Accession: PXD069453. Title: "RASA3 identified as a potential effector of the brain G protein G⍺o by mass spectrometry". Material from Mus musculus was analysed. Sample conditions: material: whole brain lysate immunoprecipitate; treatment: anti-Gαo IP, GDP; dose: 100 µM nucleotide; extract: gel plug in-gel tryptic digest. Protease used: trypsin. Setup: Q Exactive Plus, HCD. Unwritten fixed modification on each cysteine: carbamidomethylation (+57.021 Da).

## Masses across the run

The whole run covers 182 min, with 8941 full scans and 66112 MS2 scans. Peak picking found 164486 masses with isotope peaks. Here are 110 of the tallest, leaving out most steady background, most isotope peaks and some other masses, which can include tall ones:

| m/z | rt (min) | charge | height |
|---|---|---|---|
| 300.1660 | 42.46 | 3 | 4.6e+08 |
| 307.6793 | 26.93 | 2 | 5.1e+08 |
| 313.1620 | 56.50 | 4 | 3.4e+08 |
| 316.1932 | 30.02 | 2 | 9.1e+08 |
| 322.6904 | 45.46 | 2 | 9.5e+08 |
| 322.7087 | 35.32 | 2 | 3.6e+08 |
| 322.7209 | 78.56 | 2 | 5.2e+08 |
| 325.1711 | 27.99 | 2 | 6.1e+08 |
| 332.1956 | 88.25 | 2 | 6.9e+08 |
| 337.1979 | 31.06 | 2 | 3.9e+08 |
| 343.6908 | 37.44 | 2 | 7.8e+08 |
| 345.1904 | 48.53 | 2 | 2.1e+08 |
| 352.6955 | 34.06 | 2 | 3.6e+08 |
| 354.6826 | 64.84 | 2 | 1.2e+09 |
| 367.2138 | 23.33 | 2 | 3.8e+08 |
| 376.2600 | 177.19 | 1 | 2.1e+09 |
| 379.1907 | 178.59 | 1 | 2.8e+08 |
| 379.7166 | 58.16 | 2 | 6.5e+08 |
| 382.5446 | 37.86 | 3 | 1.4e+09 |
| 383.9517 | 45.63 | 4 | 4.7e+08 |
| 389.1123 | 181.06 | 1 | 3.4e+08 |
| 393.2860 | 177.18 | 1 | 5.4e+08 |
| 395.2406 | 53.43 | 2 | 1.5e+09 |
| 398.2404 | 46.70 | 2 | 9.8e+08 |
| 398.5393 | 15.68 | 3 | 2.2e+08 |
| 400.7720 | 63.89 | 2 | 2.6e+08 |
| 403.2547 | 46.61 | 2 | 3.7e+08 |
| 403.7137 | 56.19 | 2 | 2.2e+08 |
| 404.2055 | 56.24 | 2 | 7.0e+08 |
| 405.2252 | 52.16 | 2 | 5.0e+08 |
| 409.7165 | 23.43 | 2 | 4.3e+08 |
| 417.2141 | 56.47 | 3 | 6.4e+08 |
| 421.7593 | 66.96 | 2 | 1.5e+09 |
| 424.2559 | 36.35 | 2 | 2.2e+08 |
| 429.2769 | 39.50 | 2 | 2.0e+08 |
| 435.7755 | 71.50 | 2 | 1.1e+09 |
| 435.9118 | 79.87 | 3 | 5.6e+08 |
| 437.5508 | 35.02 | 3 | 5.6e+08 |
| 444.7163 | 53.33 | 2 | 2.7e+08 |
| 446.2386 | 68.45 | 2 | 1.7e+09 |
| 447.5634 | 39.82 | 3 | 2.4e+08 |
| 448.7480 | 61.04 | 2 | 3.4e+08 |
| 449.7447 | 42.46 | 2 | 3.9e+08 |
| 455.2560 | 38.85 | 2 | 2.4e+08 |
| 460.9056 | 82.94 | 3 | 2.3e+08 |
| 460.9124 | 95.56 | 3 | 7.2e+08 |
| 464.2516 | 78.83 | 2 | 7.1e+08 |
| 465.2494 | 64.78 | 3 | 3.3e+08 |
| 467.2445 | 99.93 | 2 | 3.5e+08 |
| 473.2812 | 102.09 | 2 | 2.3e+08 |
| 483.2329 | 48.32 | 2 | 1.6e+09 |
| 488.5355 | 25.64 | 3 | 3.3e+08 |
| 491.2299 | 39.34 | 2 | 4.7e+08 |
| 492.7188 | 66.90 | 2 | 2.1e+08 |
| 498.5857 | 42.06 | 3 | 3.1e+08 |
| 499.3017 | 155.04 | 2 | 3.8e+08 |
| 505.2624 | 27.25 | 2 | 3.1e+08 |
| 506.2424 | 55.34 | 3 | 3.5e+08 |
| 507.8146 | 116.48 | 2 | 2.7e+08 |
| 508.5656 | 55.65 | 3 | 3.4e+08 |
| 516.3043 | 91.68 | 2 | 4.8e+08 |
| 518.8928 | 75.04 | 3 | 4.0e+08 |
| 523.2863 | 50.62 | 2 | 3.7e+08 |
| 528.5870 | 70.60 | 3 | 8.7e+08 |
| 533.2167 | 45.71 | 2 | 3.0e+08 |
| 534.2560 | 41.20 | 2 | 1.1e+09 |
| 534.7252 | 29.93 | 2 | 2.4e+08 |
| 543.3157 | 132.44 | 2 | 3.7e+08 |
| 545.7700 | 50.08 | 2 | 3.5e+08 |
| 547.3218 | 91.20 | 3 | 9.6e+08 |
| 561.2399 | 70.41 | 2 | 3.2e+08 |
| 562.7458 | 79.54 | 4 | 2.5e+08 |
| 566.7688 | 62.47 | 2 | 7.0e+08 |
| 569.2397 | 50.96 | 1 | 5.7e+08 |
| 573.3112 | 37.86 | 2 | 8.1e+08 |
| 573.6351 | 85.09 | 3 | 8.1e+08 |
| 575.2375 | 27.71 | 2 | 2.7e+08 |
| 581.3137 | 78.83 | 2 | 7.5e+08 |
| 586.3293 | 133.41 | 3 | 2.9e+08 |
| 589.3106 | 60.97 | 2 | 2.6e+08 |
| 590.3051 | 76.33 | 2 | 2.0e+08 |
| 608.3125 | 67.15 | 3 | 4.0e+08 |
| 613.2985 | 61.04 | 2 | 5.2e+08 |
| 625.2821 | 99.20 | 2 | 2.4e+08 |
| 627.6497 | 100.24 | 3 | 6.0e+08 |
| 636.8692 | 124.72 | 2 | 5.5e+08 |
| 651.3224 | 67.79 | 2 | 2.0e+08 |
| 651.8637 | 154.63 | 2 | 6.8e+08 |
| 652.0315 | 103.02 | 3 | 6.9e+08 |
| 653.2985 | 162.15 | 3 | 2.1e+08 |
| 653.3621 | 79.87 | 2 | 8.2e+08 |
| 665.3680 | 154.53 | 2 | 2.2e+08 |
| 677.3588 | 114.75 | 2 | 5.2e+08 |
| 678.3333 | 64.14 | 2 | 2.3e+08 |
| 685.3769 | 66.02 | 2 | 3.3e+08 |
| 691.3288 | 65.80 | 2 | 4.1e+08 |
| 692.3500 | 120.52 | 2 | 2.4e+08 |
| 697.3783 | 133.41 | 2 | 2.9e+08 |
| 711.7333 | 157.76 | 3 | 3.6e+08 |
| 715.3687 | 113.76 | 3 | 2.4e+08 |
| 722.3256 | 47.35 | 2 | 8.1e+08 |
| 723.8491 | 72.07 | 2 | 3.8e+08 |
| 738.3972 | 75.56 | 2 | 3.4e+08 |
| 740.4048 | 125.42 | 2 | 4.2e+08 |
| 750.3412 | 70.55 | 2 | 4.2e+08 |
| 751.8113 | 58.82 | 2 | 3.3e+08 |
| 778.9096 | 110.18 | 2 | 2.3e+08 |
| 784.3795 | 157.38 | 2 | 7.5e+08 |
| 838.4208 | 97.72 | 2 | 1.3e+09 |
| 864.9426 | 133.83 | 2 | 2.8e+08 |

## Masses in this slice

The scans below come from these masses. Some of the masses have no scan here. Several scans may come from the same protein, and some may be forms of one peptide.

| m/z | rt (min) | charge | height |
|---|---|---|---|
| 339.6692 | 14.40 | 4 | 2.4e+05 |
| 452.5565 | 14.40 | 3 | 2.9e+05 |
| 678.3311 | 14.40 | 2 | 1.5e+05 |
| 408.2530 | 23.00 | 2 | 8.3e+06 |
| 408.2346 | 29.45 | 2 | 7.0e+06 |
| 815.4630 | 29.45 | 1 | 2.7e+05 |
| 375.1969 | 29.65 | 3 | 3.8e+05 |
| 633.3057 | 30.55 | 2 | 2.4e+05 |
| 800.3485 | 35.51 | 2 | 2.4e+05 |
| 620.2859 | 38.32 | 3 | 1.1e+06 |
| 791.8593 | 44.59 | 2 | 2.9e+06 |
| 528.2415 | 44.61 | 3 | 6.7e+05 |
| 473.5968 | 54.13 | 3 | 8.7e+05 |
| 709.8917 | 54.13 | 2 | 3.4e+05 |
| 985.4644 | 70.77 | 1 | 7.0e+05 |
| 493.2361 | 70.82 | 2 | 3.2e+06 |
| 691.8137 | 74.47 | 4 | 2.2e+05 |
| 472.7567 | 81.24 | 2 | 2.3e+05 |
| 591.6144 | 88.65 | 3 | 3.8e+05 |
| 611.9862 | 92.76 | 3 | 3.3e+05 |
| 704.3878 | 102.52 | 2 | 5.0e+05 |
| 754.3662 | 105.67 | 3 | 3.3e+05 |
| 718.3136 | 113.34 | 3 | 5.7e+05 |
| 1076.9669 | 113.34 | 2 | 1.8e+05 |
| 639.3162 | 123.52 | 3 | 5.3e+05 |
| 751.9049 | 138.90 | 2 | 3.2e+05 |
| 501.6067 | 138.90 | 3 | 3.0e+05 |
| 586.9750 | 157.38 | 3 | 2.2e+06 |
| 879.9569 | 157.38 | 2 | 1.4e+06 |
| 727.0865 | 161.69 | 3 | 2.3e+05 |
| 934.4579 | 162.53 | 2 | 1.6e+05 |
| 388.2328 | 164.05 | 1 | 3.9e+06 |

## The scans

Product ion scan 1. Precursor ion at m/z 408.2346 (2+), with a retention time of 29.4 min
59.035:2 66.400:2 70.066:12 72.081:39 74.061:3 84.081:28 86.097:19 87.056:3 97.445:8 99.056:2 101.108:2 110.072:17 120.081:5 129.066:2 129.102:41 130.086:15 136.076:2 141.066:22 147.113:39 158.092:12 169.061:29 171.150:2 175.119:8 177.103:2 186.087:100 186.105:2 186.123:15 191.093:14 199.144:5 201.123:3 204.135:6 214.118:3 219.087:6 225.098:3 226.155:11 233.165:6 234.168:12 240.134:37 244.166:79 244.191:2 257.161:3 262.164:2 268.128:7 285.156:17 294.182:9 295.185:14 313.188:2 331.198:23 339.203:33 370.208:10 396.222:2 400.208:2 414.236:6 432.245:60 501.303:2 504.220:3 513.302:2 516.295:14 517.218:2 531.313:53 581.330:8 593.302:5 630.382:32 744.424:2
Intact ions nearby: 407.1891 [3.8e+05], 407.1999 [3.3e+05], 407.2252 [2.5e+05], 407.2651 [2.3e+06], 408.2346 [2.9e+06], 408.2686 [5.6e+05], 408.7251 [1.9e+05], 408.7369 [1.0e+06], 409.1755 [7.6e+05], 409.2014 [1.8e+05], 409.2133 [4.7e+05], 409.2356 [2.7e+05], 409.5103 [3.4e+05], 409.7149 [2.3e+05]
Best candidate: ANVVTSPK [high, 99%]
Protein: Isoform 4 of Calcium/calmodulin-dependent protein kinase type II subunit delta (Camk2d, Q6PHZ2-5) (or a close relative)
Ion assignments:
70.07	P immonium
72.08	V immonium
74.06	T immonium
84.08	K-NH3 immonium
87.06	N immonium
101.11	K immonium
129.10	y1-H2O
130.09	y1-NH3
147.11	y1
158.09	a2
169.06	b2-NH3
171.15	int(VV-CO)
186.09	b2
186.12	int(NV-CO)
199.14	int(VV)
201.12	int(VT)
214.12	int(NV)
226.16	y2-H2O
244.17	y2
257.16	a3
268.13	b3-NH3
285.16	b3
313.19	y3-H2O
331.20	y3
414.24	y4-H2O
432.25	y4
513.30	y5-H2O
531.31	y5
630.38	y6
744.42	y7

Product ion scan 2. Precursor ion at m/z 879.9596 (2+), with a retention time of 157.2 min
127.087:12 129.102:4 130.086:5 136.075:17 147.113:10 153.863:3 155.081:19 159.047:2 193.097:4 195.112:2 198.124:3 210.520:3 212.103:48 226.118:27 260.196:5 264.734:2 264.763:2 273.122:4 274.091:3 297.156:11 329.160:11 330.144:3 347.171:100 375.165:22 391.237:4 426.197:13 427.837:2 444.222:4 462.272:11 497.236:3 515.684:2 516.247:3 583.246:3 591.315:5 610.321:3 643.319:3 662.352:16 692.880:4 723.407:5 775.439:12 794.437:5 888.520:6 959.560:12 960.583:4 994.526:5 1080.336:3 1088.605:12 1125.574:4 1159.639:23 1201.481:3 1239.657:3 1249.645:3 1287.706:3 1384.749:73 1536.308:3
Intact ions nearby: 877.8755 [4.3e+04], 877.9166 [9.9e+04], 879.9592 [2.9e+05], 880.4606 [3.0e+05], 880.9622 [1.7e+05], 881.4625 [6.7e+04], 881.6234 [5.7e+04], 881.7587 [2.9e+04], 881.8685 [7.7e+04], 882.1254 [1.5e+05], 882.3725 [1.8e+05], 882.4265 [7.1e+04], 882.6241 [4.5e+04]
Best candidate: GPGYPQAEALLAEAMLK [high, 99%]
Protein: Endophilin-A1 (Sh3gl2, Q62420)
Ion assignments:
127.09	a2
129.10	y1-H2O
130.09	y1-NH3
136.08	Y immonium
147.11	y1
155.08	b2
198.12	int(PQ-CO)
212.10	b3
226.12	int(PQ)
260.20	y2
297.16	int(PQA)
347.17	a4
375.17	b4
391.24	y3
426.20	int(PQAE)
462.27	y4
497.24	int(PQAEA)
583.25	b6-NH3
591.32	y5
610.32	int(PQAEAL)
662.35	y6
692.88	y13^2
775.44	y7
888.52	y8
959.56	y9
1088.61	y10
1159.64	y11
1287.71	y12
1384.75	y13

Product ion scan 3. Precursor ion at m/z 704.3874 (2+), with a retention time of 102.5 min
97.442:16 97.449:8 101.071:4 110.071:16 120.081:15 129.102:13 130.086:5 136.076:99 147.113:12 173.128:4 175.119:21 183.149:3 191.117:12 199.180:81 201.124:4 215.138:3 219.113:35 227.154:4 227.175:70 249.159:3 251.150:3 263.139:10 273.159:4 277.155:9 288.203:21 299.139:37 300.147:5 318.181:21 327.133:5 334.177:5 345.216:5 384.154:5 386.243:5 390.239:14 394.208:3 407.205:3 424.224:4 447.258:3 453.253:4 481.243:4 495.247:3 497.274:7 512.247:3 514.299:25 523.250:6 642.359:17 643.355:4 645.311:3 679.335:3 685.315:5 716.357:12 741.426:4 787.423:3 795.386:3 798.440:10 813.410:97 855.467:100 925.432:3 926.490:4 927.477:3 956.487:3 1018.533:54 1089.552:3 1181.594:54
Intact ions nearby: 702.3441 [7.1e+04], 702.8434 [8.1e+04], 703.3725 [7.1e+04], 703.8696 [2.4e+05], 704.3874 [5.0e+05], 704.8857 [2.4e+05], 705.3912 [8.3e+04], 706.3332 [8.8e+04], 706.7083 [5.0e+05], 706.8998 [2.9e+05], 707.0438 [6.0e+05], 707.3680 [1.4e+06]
Best candidate: LIYYGGVQPEIR [high, 99%]
Protein: Small G protein signaling modulator 1 (Sgsm1, Q8BPQ7)
Ion assignments:
101.07	Q immonium
136.08	Y immonium
175.12	y1
199.18	a2
227.18	b2
249.16	int(IY-CO)
277.16	int(IY)
288.20	y2
299.14	int(YY-CO)
327.13	int(YY)
384.15	int(YYG)
390.24	b3
497.27	y4-NH3
514.30	y4
642.36	y5
741.43	y6
798.44	y7
855.47	y8
1018.53	y9
1181.59	y10

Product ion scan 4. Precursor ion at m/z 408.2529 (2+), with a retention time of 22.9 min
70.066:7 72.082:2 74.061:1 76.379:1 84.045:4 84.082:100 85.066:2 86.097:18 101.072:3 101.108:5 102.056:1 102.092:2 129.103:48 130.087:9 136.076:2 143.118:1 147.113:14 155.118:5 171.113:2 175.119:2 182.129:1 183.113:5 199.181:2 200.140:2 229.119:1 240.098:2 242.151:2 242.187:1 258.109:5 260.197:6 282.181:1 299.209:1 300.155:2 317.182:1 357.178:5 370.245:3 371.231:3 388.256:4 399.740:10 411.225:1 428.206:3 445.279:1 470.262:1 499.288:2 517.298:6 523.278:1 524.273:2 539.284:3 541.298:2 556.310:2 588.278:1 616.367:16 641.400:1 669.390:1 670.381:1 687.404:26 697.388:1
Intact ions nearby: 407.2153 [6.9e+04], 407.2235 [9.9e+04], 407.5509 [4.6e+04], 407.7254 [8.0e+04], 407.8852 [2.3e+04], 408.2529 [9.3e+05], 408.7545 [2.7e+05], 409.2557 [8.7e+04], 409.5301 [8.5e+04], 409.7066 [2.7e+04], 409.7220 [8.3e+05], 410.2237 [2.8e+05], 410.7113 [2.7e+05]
Best candidate: KAVEQLK [high, 99%]
Protein: Guanine nucleotide-binding protein G(I)/G(S)/G(O) subunit gamma-4 (Gng4, P50153)
Ion assignments:
72.08	V immonium
84.05	E-H2O immonium
84.08	K-NH3 immonium
86.10	L/I immonium
101.07	Q immonium
101.11	a1
102.06	E immonium
129.10	y1-H2O
130.09	y1-NH3
147.11	y1
182.13	b2-H2O
183.11	b2-NH3
200.14	b2
242.19	y2-H2O
260.20	y2
282.18	b3-NH3
299.21	b3
300.16	int(AVE)
357.18	int(VEQ)
370.25	y3-H2O
371.23	y3-NH3
388.26	y3
399.74	prec-NH3^2
411.23	b4-NH3
470.26	int(VEQL)
499.29	y4-H2O
517.30	y4
539.28	b5-NH3
556.31	b5
616.37	y5
641.40	a6
669.39	b6
670.38	y6-NH3
687.40	y6

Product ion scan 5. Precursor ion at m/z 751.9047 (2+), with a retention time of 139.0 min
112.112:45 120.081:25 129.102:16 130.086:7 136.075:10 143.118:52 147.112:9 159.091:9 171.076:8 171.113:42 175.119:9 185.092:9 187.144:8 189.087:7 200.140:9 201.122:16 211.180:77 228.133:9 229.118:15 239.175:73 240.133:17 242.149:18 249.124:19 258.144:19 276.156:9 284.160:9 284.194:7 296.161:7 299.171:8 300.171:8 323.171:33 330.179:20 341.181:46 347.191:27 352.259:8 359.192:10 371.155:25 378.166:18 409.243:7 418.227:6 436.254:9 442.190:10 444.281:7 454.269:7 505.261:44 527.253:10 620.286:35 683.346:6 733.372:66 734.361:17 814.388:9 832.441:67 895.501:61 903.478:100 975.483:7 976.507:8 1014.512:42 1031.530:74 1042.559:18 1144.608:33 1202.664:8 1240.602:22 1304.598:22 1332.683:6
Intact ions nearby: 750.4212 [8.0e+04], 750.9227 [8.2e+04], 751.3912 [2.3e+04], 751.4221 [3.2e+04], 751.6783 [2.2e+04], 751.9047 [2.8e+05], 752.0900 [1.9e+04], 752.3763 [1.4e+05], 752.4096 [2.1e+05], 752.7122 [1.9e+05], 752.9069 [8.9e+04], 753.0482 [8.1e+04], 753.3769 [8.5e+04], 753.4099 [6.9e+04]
Best candidate: GLSTLQAVLDSAAEK [high, 99%]
Protein: Glutamate receptor 2 (Gria2, P23819)
Ion assignments:
129.10	y1-H2O
130.09	y1-NH3
143.12	a2
147.11	y1
171.08	int(ST-H2O)
171.11	b2
189.09	int(ST)
201.12	int(LS)
229.12	int(LD)
240.13	b3-H2O
242.15	int(LQ)
258.14	b3
276.16	y2
284.19	int(AVL)
299.17	int(QAV)
341.18	b4-H2O
347.19	y3
359.19	b4
418.23	y4
454.27	b5-H2O
505.26	y5
620.29	y6
733.37	y7
832.44	y8
903.48	y9
1014.51	y10-NH3
1031.53	y10
1144.61	y11
1332.68	y13

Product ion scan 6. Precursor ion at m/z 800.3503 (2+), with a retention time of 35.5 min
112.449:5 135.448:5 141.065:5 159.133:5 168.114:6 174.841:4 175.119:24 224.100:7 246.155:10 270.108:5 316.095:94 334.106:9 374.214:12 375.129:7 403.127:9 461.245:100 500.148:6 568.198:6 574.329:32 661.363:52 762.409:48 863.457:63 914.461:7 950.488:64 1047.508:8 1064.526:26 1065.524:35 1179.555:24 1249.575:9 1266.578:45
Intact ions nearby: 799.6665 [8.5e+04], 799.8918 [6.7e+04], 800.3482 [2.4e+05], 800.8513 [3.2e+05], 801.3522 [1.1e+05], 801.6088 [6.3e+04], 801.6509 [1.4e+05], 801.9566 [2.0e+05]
Best candidate: EGM(ox)SN(deam)NSTTSISQAR [low, 60%] or EGM(ox)SNN(deam)STTSISQAR [low, 40%]
Same sequence; the site is what is uncertain.
Protein: Guanine nucleotide-binding protein G(I)/G(S)/G(O) subunit gamma-4 (Gng4, P50153)
Ion assignments for the first candidate:
175.12	y1
246.16	y2
270.11	b3-CH4SO
316.10	b3-H2O
334.11	b3
374.21	y3
403.13	b4-H2O
461.25	y4
574.33	y5
661.36	y6
762.41	y7
863.46	y8
950.49	y9
1047.51	y10-NH3
1064.53	y10
1179.56	y11
1249.58	y12-NH3
1266.58	y12

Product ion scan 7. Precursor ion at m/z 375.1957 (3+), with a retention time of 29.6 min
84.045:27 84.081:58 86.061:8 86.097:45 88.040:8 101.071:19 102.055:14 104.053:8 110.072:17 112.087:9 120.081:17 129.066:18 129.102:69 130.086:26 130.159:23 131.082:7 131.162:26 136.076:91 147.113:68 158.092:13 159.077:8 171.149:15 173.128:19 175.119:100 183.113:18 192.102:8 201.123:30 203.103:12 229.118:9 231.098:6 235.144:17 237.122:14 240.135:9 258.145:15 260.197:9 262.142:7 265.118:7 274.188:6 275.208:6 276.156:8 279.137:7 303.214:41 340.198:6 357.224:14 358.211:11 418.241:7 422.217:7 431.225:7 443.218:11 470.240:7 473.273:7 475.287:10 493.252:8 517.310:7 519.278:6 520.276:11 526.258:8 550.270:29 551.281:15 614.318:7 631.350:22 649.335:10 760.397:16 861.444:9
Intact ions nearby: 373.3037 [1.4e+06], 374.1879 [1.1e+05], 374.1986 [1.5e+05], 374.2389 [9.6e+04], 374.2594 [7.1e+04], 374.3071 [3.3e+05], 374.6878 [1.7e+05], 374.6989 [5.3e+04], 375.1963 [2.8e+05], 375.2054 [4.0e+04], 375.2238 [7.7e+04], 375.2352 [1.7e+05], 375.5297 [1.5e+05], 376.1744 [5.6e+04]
Best candidate: VYTENVDKR [high, 99%]
Protein: Extended synaptotagmin-2 (Esyt2, Q3TZZ7)
Ion assignments:
84.05	E-H2O immonium
84.08	K-NH3 immonium
88.04	D immonium
102.06	E immonium
112.09	R-NH3 immonium
136.08	Y immonium
158.09	y1-NH3
175.12	y1
235.14	a2
303.21	y2
418.24	y3
422.22	y7-H2O^2
431.23	y7^2
517.31	y4
631.35	y5
760.40	y6
861.44	y7

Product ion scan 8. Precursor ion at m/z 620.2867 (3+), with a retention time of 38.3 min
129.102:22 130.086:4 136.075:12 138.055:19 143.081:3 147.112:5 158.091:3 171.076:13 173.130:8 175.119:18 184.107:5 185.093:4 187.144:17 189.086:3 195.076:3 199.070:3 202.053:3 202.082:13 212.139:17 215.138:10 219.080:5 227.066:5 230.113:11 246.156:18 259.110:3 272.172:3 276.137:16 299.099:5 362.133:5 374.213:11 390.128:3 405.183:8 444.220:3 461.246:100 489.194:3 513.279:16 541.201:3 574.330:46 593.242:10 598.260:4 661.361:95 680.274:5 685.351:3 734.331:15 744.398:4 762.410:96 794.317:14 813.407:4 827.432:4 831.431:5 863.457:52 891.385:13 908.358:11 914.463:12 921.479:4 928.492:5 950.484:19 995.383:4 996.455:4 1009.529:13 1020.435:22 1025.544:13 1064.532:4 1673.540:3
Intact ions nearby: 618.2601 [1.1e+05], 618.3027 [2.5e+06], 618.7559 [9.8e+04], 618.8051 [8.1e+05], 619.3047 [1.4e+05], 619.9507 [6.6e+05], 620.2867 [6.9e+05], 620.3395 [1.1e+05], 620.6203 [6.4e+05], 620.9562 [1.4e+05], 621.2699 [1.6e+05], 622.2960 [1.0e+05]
Best candidate: M(ox)KEGMSNNSTTSISQAR at M+1 [high, 98%]
Protein: Guanine nucleotide-binding protein G(I)/G(S)/G(O) subunit gamma-4 (Gng4, P50153)
Ion assignments:
158.09	y1-NH3
171.08	int(ST-H2O)
175.12	y1
189.09	int(ST)
202.08	int(SN)
212.14	b2-CH4SO
219.08	int(MS)
246.16	y2
259.11	b2-NH3
276.14	b2
374.21	y3
405.18	b3
444.22	y4-NH3
461.25	y4
489.19	b9-H2O^2
574.33	y5
593.24	b5
661.36	y6
680.27	b6
744.40	y7-H2O
762.41	y7
794.32	b7
863.46	y8
908.36	b8
950.48	y9
995.38	b9
1064.53	y10

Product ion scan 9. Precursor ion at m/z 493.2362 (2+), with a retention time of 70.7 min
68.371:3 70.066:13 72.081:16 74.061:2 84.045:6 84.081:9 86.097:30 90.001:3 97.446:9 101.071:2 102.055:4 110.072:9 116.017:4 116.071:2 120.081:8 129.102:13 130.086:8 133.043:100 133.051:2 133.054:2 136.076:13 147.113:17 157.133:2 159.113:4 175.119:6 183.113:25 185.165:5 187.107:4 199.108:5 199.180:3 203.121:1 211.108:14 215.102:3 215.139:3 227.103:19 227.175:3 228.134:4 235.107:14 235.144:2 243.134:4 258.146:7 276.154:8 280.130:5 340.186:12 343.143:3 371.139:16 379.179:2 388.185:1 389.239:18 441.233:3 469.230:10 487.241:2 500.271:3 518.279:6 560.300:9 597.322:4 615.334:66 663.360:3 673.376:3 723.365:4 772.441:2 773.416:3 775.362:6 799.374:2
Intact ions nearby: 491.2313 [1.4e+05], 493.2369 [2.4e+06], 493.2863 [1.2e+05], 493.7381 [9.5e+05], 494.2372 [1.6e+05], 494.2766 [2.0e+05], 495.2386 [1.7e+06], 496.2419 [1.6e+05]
Best candidate: (pyro)-QVCPELEK [high, 99%]
Protein: Medium-chain acyl-CoA ligase ACSF2, mitochondrial (Acsf2, Q8VCW8)
Ion assignments:
70.07	P immonium
72.08	V immonium
84.05	a1
84.08	K-NH3 immonium
86.10	L/I immonium
101.07	Q immonium
102.06	E immonium
129.10	y1-H2O
130.09	y1-NH3
133.04	C(cam) immonium
147.11	y1
183.11	a2
199.11	int(PE-CO)
211.11	b2
215.14	int(EL-CO)
227.10	int(PE)
243.13	int(EL)
258.15	y2-H2O
276.15	y2
340.19	int(PEL)
343.14	a3
371.14	b3
379.18	y6-H2O^2
388.19	y6^2
389.24	y3
469.23	int(PELE)
500.27	y4-H2O
518.28	y4
597.32	y5-H2O
615.33	y5
775.36	y6

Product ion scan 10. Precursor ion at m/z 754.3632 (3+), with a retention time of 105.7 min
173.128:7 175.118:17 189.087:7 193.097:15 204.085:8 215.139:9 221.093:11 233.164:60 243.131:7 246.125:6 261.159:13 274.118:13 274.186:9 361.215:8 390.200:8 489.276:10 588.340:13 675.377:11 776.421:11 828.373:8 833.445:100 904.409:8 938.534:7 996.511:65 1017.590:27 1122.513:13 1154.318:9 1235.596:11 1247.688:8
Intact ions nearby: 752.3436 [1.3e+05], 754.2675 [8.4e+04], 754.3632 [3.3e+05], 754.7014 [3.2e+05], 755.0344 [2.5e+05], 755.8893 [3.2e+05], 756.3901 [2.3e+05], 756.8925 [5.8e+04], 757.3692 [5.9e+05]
Best candidate: FIEAGQYNDNLYGTSVQSVR [high, 99%]
Protein: Disks large homolog 2 (Dlg2, Q91XM9)
Ion assignments:
175.12	y1
189.09	int(TS)
193.10	int(YG-CO)
215.14	int(IE-CO)
221.09	int(YG)
233.16	a2
243.13	int(IE)
261.16	b2
274.19	y2
361.22	y3
390.20	b3
489.28	y4
588.34	y5
675.38	y6
776.42	y7
833.45	y8
996.51	y9

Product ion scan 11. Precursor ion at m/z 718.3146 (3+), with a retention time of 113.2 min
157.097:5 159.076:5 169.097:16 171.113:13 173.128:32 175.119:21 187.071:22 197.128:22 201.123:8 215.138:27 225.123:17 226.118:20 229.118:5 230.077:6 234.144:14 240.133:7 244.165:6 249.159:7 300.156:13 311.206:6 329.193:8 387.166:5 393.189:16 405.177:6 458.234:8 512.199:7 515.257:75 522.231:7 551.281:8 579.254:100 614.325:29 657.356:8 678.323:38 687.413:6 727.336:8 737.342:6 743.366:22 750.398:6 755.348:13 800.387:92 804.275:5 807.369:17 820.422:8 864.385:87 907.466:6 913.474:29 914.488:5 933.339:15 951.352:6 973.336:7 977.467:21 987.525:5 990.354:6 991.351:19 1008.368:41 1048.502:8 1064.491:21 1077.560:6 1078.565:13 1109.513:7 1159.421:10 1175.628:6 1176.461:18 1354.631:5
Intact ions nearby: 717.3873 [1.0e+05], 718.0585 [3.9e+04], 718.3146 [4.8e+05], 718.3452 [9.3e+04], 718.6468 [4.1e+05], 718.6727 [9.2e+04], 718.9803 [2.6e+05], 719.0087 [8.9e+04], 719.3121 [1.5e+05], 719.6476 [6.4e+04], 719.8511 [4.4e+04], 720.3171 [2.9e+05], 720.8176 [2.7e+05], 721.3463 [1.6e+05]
Best candidate: ELGDDCNFGPALGEVGEAM(ox)R [high, 99%]
Protein: Endophilin-A1 (Sh3gl2, Q62420)
Ion assignments:
157.10	int(VG)
159.08	int(GE-CO)
169.10	int(PA)
171.11	int(LG)
175.12	y1
187.07	int(GE)
201.12	int(EV-CO)
215.14	a2
225.12	b2-H2O
226.12	int(GPA)
229.12	int(EV)
300.16	b3
329.19	y3-CH4SO
393.19	y3
458.23	y4-CH4SO
512.20	b5-H2O
515.26	y5-CH4SO
522.23	y4
579.25	y5
614.33	y6-CH4SO
678.32	y6
743.37	y7-CH4SO
800.39	y8-CH4SO
804.28	b7
807.37	y7
864.39	y8
913.47	y9-CH4SO
933.34	b8-H2O
951.35	b8
977.47	y9
990.35	b9-H2O
991.35	b9-NH3
1008.37	b9
1048.50	y10
1159.42	b11-NH3
1176.46	b11

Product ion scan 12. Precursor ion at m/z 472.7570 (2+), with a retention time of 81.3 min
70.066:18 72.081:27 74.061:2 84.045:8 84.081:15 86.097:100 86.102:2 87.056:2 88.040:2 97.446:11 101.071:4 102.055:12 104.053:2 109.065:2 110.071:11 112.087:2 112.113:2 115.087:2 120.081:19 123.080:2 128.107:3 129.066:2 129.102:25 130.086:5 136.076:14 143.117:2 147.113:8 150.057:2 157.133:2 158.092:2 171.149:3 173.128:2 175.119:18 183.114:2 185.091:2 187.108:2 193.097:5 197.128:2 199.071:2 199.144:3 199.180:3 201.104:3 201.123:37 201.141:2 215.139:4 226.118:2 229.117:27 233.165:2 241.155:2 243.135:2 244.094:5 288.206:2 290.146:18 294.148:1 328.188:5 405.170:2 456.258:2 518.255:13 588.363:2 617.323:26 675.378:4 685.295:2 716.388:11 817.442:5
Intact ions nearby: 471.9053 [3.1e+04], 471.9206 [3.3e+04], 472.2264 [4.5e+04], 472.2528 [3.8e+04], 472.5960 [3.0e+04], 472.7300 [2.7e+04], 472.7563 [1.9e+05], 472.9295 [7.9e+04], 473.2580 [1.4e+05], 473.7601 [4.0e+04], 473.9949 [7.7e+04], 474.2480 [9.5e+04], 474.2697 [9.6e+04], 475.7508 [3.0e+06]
Best candidate: DLVVIDDR [high, 99%]
Protein: Polyphosphoinositide phosphatase (Fig4, Q91WF7)
Ion assignments:
72.08	V immonium
86.10	L/I immonium
88.04	a1
112.09	R-NH3 immonium
158.09	y1-NH3
171.15	int(VV-CO)
175.12	y1
199.14	int(VV)
201.12	a2
229.12	b2
290.15	y2
328.19	b3
405.17	y3
518.26	y4
617.32	y5
716.39	y6

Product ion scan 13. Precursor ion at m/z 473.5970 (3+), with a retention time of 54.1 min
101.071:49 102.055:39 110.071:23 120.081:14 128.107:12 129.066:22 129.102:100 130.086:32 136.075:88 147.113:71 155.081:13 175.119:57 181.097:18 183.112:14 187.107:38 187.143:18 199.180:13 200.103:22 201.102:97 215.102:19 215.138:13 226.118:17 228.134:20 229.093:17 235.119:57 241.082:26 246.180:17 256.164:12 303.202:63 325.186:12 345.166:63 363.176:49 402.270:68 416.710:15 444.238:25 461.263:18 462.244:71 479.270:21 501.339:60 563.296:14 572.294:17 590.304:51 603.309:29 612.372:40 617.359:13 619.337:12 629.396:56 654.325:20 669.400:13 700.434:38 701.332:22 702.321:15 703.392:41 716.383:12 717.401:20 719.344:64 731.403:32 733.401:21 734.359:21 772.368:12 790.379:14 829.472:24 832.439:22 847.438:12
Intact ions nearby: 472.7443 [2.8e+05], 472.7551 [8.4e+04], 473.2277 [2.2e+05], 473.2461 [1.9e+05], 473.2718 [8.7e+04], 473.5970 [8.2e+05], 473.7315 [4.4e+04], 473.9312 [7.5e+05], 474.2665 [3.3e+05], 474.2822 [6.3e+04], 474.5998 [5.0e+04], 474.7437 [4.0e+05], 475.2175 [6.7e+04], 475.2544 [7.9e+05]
Best candidate: HPQVQEAQVVGVK [high, 99%]
Protein: Medium-chain acyl-CoA ligase ACSF2, mitochondrial (Acsf2, Q8VCW8)
Ion assignments:
101.07	Q immonium
102.06	E immonium
110.07	H immonium
129.10	y1-H2O
130.09	y1-NH3
147.11	y1
200.10	int(AQ)
226.12	int(PQ)
228.13	int(QV)
235.12	b2
246.18	y2
256.16	int(VVG)
303.20	y3
325.19	int(PQV)
345.17	b3-H2O
363.18	b3
402.27	y4
444.24	b4-H2O
462.24	b4
479.27	y9^2
501.34	y5
572.29	b5-H2O
590.30	b5
612.37	y6-NH3
629.40	y6
700.43	y7
701.33	b6-H2O
702.32	b6-NH3
719.34	b6
772.37	b7-H2O
790.38	b7
829.47	y8

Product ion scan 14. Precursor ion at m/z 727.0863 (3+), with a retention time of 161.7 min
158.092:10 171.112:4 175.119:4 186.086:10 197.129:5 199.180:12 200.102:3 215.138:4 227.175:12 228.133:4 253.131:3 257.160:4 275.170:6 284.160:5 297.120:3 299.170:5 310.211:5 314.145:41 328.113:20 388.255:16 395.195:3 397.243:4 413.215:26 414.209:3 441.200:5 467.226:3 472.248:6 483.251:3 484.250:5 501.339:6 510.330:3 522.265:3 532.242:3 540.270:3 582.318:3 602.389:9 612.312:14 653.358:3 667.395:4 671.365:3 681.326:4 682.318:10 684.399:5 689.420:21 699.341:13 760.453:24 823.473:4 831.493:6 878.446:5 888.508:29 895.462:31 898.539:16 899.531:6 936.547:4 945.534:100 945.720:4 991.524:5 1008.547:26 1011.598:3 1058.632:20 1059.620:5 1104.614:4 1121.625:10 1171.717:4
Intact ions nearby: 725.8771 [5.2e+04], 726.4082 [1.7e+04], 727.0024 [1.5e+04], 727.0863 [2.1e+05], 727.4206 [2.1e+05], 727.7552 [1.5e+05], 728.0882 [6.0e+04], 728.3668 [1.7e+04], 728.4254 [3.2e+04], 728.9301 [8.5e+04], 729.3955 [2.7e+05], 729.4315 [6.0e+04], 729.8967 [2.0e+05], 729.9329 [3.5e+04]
Best candidate: NAQVAQSPVLLLGGAASTLLQK [high, 99%]
Protein: 2-hydroxyacyl-CoA lyase 2 (Ilvbl, Q8BU33)
Ion assignments:
158.09	a2
171.11	int(VA)
186.09	b2
197.13	int(PV)
199.18	int(LL-CO)
200.10	int(AQ)
215.14	int(TL)
227.18	int(LL)
228.13	int(QV)
257.16	y2-H2O
275.17	y2
284.16	int(SPV)
297.12	b3-NH3
299.17	int(AQV)
310.21	int(PVL)
314.15	b3
388.26	y3
397.24	int(SPVL)
413.22	b4
467.23	b5-NH3
484.25	b5
501.34	y4
602.39	y5
612.31	b6
681.33	b7-H2O
682.32	b7-NH3
689.42	y6
699.34	b7
760.45	y7
831.49	y8
878.45	b9-NH3
888.51	y9
895.46	b9
945.53	y10
991.52	b10-NH3
1008.55	b10
1058.63	y11
1104.61	b11-NH3
1121.63	b11
1171.72	y12

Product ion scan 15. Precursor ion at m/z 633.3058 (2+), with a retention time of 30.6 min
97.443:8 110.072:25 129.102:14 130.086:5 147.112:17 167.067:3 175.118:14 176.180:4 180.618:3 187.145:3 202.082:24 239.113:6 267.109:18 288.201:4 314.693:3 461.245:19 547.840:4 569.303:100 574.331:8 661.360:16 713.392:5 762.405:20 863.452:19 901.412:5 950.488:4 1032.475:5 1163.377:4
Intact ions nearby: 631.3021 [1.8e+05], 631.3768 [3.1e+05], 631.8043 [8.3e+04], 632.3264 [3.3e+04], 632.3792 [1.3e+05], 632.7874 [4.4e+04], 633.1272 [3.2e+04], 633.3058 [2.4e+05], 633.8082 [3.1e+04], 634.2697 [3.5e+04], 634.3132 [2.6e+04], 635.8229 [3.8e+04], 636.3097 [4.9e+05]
Best candidate: SNNSTTSISQAR [high, 99%]
Protein: Guanine nucleotide-binding protein G(I)/G(S)/G(O) subunit gamma-4 (Gng4, P50153)
Ion assignments:
175.12	y1
202.08	b2
461.25	y4
574.33	y5
661.36	y6
762.41	y7
863.45	y8
950.49	y9

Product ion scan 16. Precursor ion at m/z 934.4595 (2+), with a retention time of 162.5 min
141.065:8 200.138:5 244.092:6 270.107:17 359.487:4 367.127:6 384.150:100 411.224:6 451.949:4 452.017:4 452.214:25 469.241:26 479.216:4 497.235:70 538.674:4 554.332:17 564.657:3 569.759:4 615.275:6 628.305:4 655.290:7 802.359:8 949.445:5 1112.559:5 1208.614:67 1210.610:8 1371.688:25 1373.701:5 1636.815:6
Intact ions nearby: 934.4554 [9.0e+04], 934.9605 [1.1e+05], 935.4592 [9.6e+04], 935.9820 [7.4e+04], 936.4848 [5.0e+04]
Best candidate: (+26)-GGENIYPAELEDFFLK [low, 40%] or something else [low, 60%]
Protein: Medium-chain acyl-CoA ligase ACSF2, mitochondrial (Acsf2, Q8VCW8), if the peptide is right
Ion assignments:
141.07	b2
244.09	int(EN)
270.11	b3
367.13	b4-NH3
384.15	b4
411.22	int(PAEL)
469.24	a5
497.24	b5
554.33	y4
655.29	int(PAELED)
1208.61	y10
1371.69	y11

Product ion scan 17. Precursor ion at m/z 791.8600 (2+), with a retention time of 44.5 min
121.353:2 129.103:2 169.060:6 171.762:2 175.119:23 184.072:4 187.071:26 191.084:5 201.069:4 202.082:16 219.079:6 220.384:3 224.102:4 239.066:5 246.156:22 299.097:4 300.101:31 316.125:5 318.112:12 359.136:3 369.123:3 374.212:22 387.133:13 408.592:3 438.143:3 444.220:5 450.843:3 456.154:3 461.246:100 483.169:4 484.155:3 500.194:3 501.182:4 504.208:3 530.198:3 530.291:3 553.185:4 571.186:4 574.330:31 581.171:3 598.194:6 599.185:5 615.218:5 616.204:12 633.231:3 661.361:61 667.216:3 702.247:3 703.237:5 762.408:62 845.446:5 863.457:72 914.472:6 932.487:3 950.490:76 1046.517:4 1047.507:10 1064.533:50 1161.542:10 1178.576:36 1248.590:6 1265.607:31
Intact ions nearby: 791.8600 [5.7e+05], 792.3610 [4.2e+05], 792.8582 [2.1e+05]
Relative to scan 15, this peptide measures about 317.11 Da heavier. The peaks in common include scan 15's y1, y4, y5, y6, y7, y8 and y9.
Best candidate: EGMSNNSTTSISQAR [high, 99%]
Protein: Guanine nucleotide-binding protein G(I)/G(S)/G(O) subunit gamma-4 (Gng4, P50153)
Ion assignments:
169.06	b2-H2O
175.12	y1
184.07	int(SN-H2O)
187.07	b2
191.08	int(MS-CO)
201.07	int(MS-H2O)
202.08	int(SN)
219.08	int(MS)
246.16	y2
300.10	b3-H2O
316.13	int(SNN)
318.11	b3
374.21	y3
387.13	b4-H2O
444.22	y4-NH3
461.25	y4
574.33	y5
615.22	b6-H2O
616.20	b6-NH3
633.23	b6
661.36	y6
702.25	b7-H2O
703.24	b7-NH3
762.41	y7
845.45	y8-H2O
863.46	y8
932.49	y9-H2O
950.49	y9
1046.52	y10-H2O
1047.51	y10-NH3
1064.53	y10
1161.54	y11-NH3
1178.58	y11
1248.59	y12-NH3
1265.61	y12

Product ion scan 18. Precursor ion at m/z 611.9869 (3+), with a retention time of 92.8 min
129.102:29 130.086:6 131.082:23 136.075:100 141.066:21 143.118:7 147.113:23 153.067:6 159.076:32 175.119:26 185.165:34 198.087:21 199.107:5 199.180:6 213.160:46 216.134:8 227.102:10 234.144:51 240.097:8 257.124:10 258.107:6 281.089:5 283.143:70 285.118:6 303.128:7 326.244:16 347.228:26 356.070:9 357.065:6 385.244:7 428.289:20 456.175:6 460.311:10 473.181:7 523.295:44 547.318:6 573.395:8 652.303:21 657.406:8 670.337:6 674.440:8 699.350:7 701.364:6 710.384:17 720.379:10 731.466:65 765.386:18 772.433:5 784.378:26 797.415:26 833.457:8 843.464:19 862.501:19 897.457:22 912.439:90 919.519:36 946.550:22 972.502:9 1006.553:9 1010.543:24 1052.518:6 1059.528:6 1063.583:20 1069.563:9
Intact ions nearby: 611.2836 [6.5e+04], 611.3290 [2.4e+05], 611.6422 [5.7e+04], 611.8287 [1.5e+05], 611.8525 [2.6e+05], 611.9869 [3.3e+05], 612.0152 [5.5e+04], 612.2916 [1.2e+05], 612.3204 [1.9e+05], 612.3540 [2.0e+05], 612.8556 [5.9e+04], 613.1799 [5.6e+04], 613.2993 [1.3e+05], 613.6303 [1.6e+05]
Best candidate: SSSHGPVLPEADQQILR [fairly high, 90%]
Protein: Autophagy-related protein 2 homolog B (Atg2b, Q80XK6)
Ion assignments:
175.12	y1
456.18	b5
652.30	b7
657.41	y5
765.39	b8
772.43	y6
843.46	y7
972.50	y8
1052.52	y9-NH3
1069.56	y9

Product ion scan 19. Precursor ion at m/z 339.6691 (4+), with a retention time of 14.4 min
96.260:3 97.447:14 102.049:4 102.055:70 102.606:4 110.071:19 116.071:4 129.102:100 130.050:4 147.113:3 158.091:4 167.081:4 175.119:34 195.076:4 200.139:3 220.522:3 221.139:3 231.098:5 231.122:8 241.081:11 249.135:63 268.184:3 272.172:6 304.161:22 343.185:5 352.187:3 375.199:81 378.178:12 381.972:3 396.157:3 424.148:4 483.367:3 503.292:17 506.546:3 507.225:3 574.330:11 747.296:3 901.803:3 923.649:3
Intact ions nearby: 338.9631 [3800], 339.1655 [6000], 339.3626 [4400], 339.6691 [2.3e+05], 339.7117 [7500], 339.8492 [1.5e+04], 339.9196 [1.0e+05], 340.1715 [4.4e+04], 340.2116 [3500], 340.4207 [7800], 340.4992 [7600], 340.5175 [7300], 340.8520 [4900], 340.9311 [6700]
Best candidate: KHEEEEAKAER [high, 99%]
Protein: Proteasome subunit alpha type-4 (Psma4, Q9R1P0)
Ion assignments:
102.06	E immonium
110.07	H immonium
158.09	y1-NH3
175.12	y1
200.14	int(AK)
249.14	b2-NH3
304.16	y2
343.19	y6-H2O^2
352.19	y6^2
375.20	y3
378.18	b3-NH3
503.29	y4
507.23	b4-NH3
574.33	y5

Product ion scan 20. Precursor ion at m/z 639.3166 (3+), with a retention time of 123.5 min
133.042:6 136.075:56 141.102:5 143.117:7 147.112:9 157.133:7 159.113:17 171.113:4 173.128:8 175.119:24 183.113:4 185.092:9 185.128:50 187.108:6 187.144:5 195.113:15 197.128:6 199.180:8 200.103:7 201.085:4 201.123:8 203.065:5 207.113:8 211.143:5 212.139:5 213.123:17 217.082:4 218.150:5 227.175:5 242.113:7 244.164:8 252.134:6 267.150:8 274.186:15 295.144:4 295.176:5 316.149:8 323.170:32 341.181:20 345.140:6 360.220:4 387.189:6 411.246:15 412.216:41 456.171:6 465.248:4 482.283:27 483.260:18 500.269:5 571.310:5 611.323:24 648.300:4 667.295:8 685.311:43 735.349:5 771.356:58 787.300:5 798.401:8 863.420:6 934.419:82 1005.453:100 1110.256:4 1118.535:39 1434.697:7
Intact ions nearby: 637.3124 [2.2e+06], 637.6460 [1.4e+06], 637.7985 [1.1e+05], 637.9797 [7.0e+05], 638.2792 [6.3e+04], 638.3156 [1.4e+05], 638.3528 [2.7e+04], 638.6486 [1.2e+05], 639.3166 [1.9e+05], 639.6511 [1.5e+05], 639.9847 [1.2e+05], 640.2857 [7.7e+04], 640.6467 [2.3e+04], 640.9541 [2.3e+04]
Best candidate: (+26)-VSQAASDLLAYCEAHVR [fairly high, 90%]
Protein: Guanine nucleotide-binding protein G(I)/G(S)/G(O) subunit gamma-4 (Gng4, P50153)
Ion assignments:
133.04	C(cam) immonium
136.08	Y immonium
175.12	y1
185.13	a2
195.11	b2-H2O
199.18	int(LL-CO)
200.10	int(QA)
201.09	int(EA)
203.07	int(SD)
213.12	b2
227.18	int(LL)
274.19	y2
316.15	int(SDL)
323.17	b3-H2O
341.18	b3
345.14	int(AASD)
387.19	int(ASDL)
411.25	y3
412.22	b4
465.25	b5-H2O
482.28	y4
483.26	b5
611.32	y5
667.30	b7-H2O
685.31	b7
771.36	y6
798.40	b8
934.42	y7
1005.45	y8
1118.54	y9

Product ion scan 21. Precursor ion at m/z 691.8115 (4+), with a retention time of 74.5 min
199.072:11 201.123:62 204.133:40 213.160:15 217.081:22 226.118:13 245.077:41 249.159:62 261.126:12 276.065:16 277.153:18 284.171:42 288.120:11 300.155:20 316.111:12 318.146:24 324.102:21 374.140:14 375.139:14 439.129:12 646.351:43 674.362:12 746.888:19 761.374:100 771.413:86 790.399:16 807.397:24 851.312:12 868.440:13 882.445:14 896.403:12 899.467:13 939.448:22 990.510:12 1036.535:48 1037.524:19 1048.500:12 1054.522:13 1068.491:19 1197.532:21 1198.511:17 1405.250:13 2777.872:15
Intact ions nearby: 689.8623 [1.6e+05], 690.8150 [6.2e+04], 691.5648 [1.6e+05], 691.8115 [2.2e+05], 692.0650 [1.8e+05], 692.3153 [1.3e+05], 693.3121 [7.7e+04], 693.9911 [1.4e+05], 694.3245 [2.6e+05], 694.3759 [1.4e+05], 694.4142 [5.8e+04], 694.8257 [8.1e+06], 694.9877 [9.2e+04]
Best candidate: TVYCDETADESSGVNVHQPTAFAHK at M+1 [fairly high, 90%]
Protein: Autophagy-related protein 2 homolog B (Atg2b, Q80XK6)
Ion assignments:
201.12	b2
284.17	y2
288.12	int(TAD)
316.11	int(ADE)
439.13	int(YCD)
674.36	y6
746.89	y14^2
771.41	y7
790.40	y15^2
851.31	b7-H2O
882.45	y8-NH3
899.47	y8
939.45	y18-NH3^2
1036.54	y9

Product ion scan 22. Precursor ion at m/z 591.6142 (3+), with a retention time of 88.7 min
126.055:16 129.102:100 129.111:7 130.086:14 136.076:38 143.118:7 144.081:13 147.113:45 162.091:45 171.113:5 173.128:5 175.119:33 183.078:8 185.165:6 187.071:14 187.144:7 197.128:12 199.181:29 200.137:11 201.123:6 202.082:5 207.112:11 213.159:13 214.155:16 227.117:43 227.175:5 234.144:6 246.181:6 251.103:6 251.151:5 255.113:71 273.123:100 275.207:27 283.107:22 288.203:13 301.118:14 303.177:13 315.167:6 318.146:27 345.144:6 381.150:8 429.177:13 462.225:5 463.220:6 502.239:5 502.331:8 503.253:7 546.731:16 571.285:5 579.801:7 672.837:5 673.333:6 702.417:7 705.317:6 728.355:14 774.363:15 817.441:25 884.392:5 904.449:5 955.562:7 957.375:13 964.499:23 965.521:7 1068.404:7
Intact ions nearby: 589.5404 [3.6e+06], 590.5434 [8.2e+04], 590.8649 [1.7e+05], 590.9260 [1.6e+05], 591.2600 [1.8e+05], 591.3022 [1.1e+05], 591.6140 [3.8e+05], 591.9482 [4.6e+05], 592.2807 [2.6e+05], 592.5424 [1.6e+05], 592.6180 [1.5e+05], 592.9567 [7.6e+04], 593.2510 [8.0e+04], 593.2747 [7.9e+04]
Best candidate: none found

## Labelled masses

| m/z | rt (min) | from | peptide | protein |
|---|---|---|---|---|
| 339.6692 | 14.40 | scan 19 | KHEEEEAKAER | Psma4 |
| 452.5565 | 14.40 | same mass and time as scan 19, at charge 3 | KHEEEEAKAER | Psma4 |
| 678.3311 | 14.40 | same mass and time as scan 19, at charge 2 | KHEEEEAKAER | Psma4 |
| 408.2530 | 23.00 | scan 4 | KAVEQLK | Gng4 |
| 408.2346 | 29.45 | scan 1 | ANVVTSPK | Camk2d (or a close relative) |
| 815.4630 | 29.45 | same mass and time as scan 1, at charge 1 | ANVVTSPK | Camk2d (or a close relative) |
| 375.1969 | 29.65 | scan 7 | VYTENVDKR | Esyt2 |
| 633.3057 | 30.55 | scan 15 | SNNSTTSISQAR | Gng4 |
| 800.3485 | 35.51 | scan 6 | EGM(ox)SN(deam)NSTTSISQAR (site uncertain) | Gng4 |
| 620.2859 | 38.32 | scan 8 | M(ox)KEGMSNNSTTSISQAR at M+1 | Gng4 |
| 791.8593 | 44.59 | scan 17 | EGMSNNSTTSISQAR | Gng4 |
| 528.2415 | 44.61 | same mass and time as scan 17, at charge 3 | EGMSNNSTTSISQAR | Gng4 |
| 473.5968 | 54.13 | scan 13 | HPQVQEAQVVGVK | Acsf2 |
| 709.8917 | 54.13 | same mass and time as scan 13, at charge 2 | HPQVQEAQVVGVK | Acsf2 |
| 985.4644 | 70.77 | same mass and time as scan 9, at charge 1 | (pyro)-QVCPELEK | Acsf2 |
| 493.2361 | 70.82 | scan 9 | (pyro)-QVCPELEK | Acsf2 |
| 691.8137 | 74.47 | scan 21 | TVYCDETADESSGVNVHQPTAFAHK at M+1 | Atg2b |
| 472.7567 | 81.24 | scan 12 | DLVVIDDR | Fig4 |
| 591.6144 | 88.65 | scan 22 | unknown | - |
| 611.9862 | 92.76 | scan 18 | SSSHGPVLPEADQQILR | Atg2b |
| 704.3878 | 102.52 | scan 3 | LIYYGGVQPEIR | Sgsm1 |
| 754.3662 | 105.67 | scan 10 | FIEAGQYNDNLYGTSVQSVR | Dlg2 |
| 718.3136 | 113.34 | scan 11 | ELGDDCNFGPALGEVGEAM(ox)R | Sh3gl2 |
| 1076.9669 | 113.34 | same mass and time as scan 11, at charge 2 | ELGDDCNFGPALGEVGEAM(ox)R | Sh3gl2 |
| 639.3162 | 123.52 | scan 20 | (+26)-VSQAASDLLAYCEAHVR | Gng4 |
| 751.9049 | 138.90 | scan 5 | GLSTLQAVLDSAAEK | Gria2 |
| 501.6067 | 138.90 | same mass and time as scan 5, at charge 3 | GLSTLQAVLDSAAEK | Gria2 |
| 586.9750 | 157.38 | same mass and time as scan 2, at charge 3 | GPGYPQAEALLAEAMLK | Sh3gl2 |
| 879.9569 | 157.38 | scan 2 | GPGYPQAEALLAEAMLK | Sh3gl2 |
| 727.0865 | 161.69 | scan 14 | NAQVAQSPVLLLGGAASTLLQK | Ilvbl |
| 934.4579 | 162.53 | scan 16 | (+26)-GGENIYPAELEDFFLK (only a guess) | Acsf2, if the peptide is right |
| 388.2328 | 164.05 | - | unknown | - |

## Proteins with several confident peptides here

- Scans 2 and 11: 2 peptides of Endophilin-A1 (Sh3gl2, Q62420). These scans cover residues 83-99 and 103-122 of its 352 residues.
- Scans 4, 6, 8, 15, 17 and 20: 5 peptides of Guanine nucleotide-binding protein G(I)/G(S)/G(O) subunit gamma-4 (Gng4, P50153). These scans cover residues 1-24 and 34-50 of its 75 residues.
- Scans 9 and 13: 2 peptides of Medium-chain acyl-CoA ligase ACSF2, mitochondrial (Acsf2, Q8VCW8). These scans cover residues 192-199 and 532-544 of its 615 residues. Scan 16 may belong here too.
- Scans 18 and 21: 2 peptides of Autophagy-related protein 2 homolog B (Atg2b, Q80XK6). These scans cover residues 195-219 and 1393-1409 of its 2075 residues.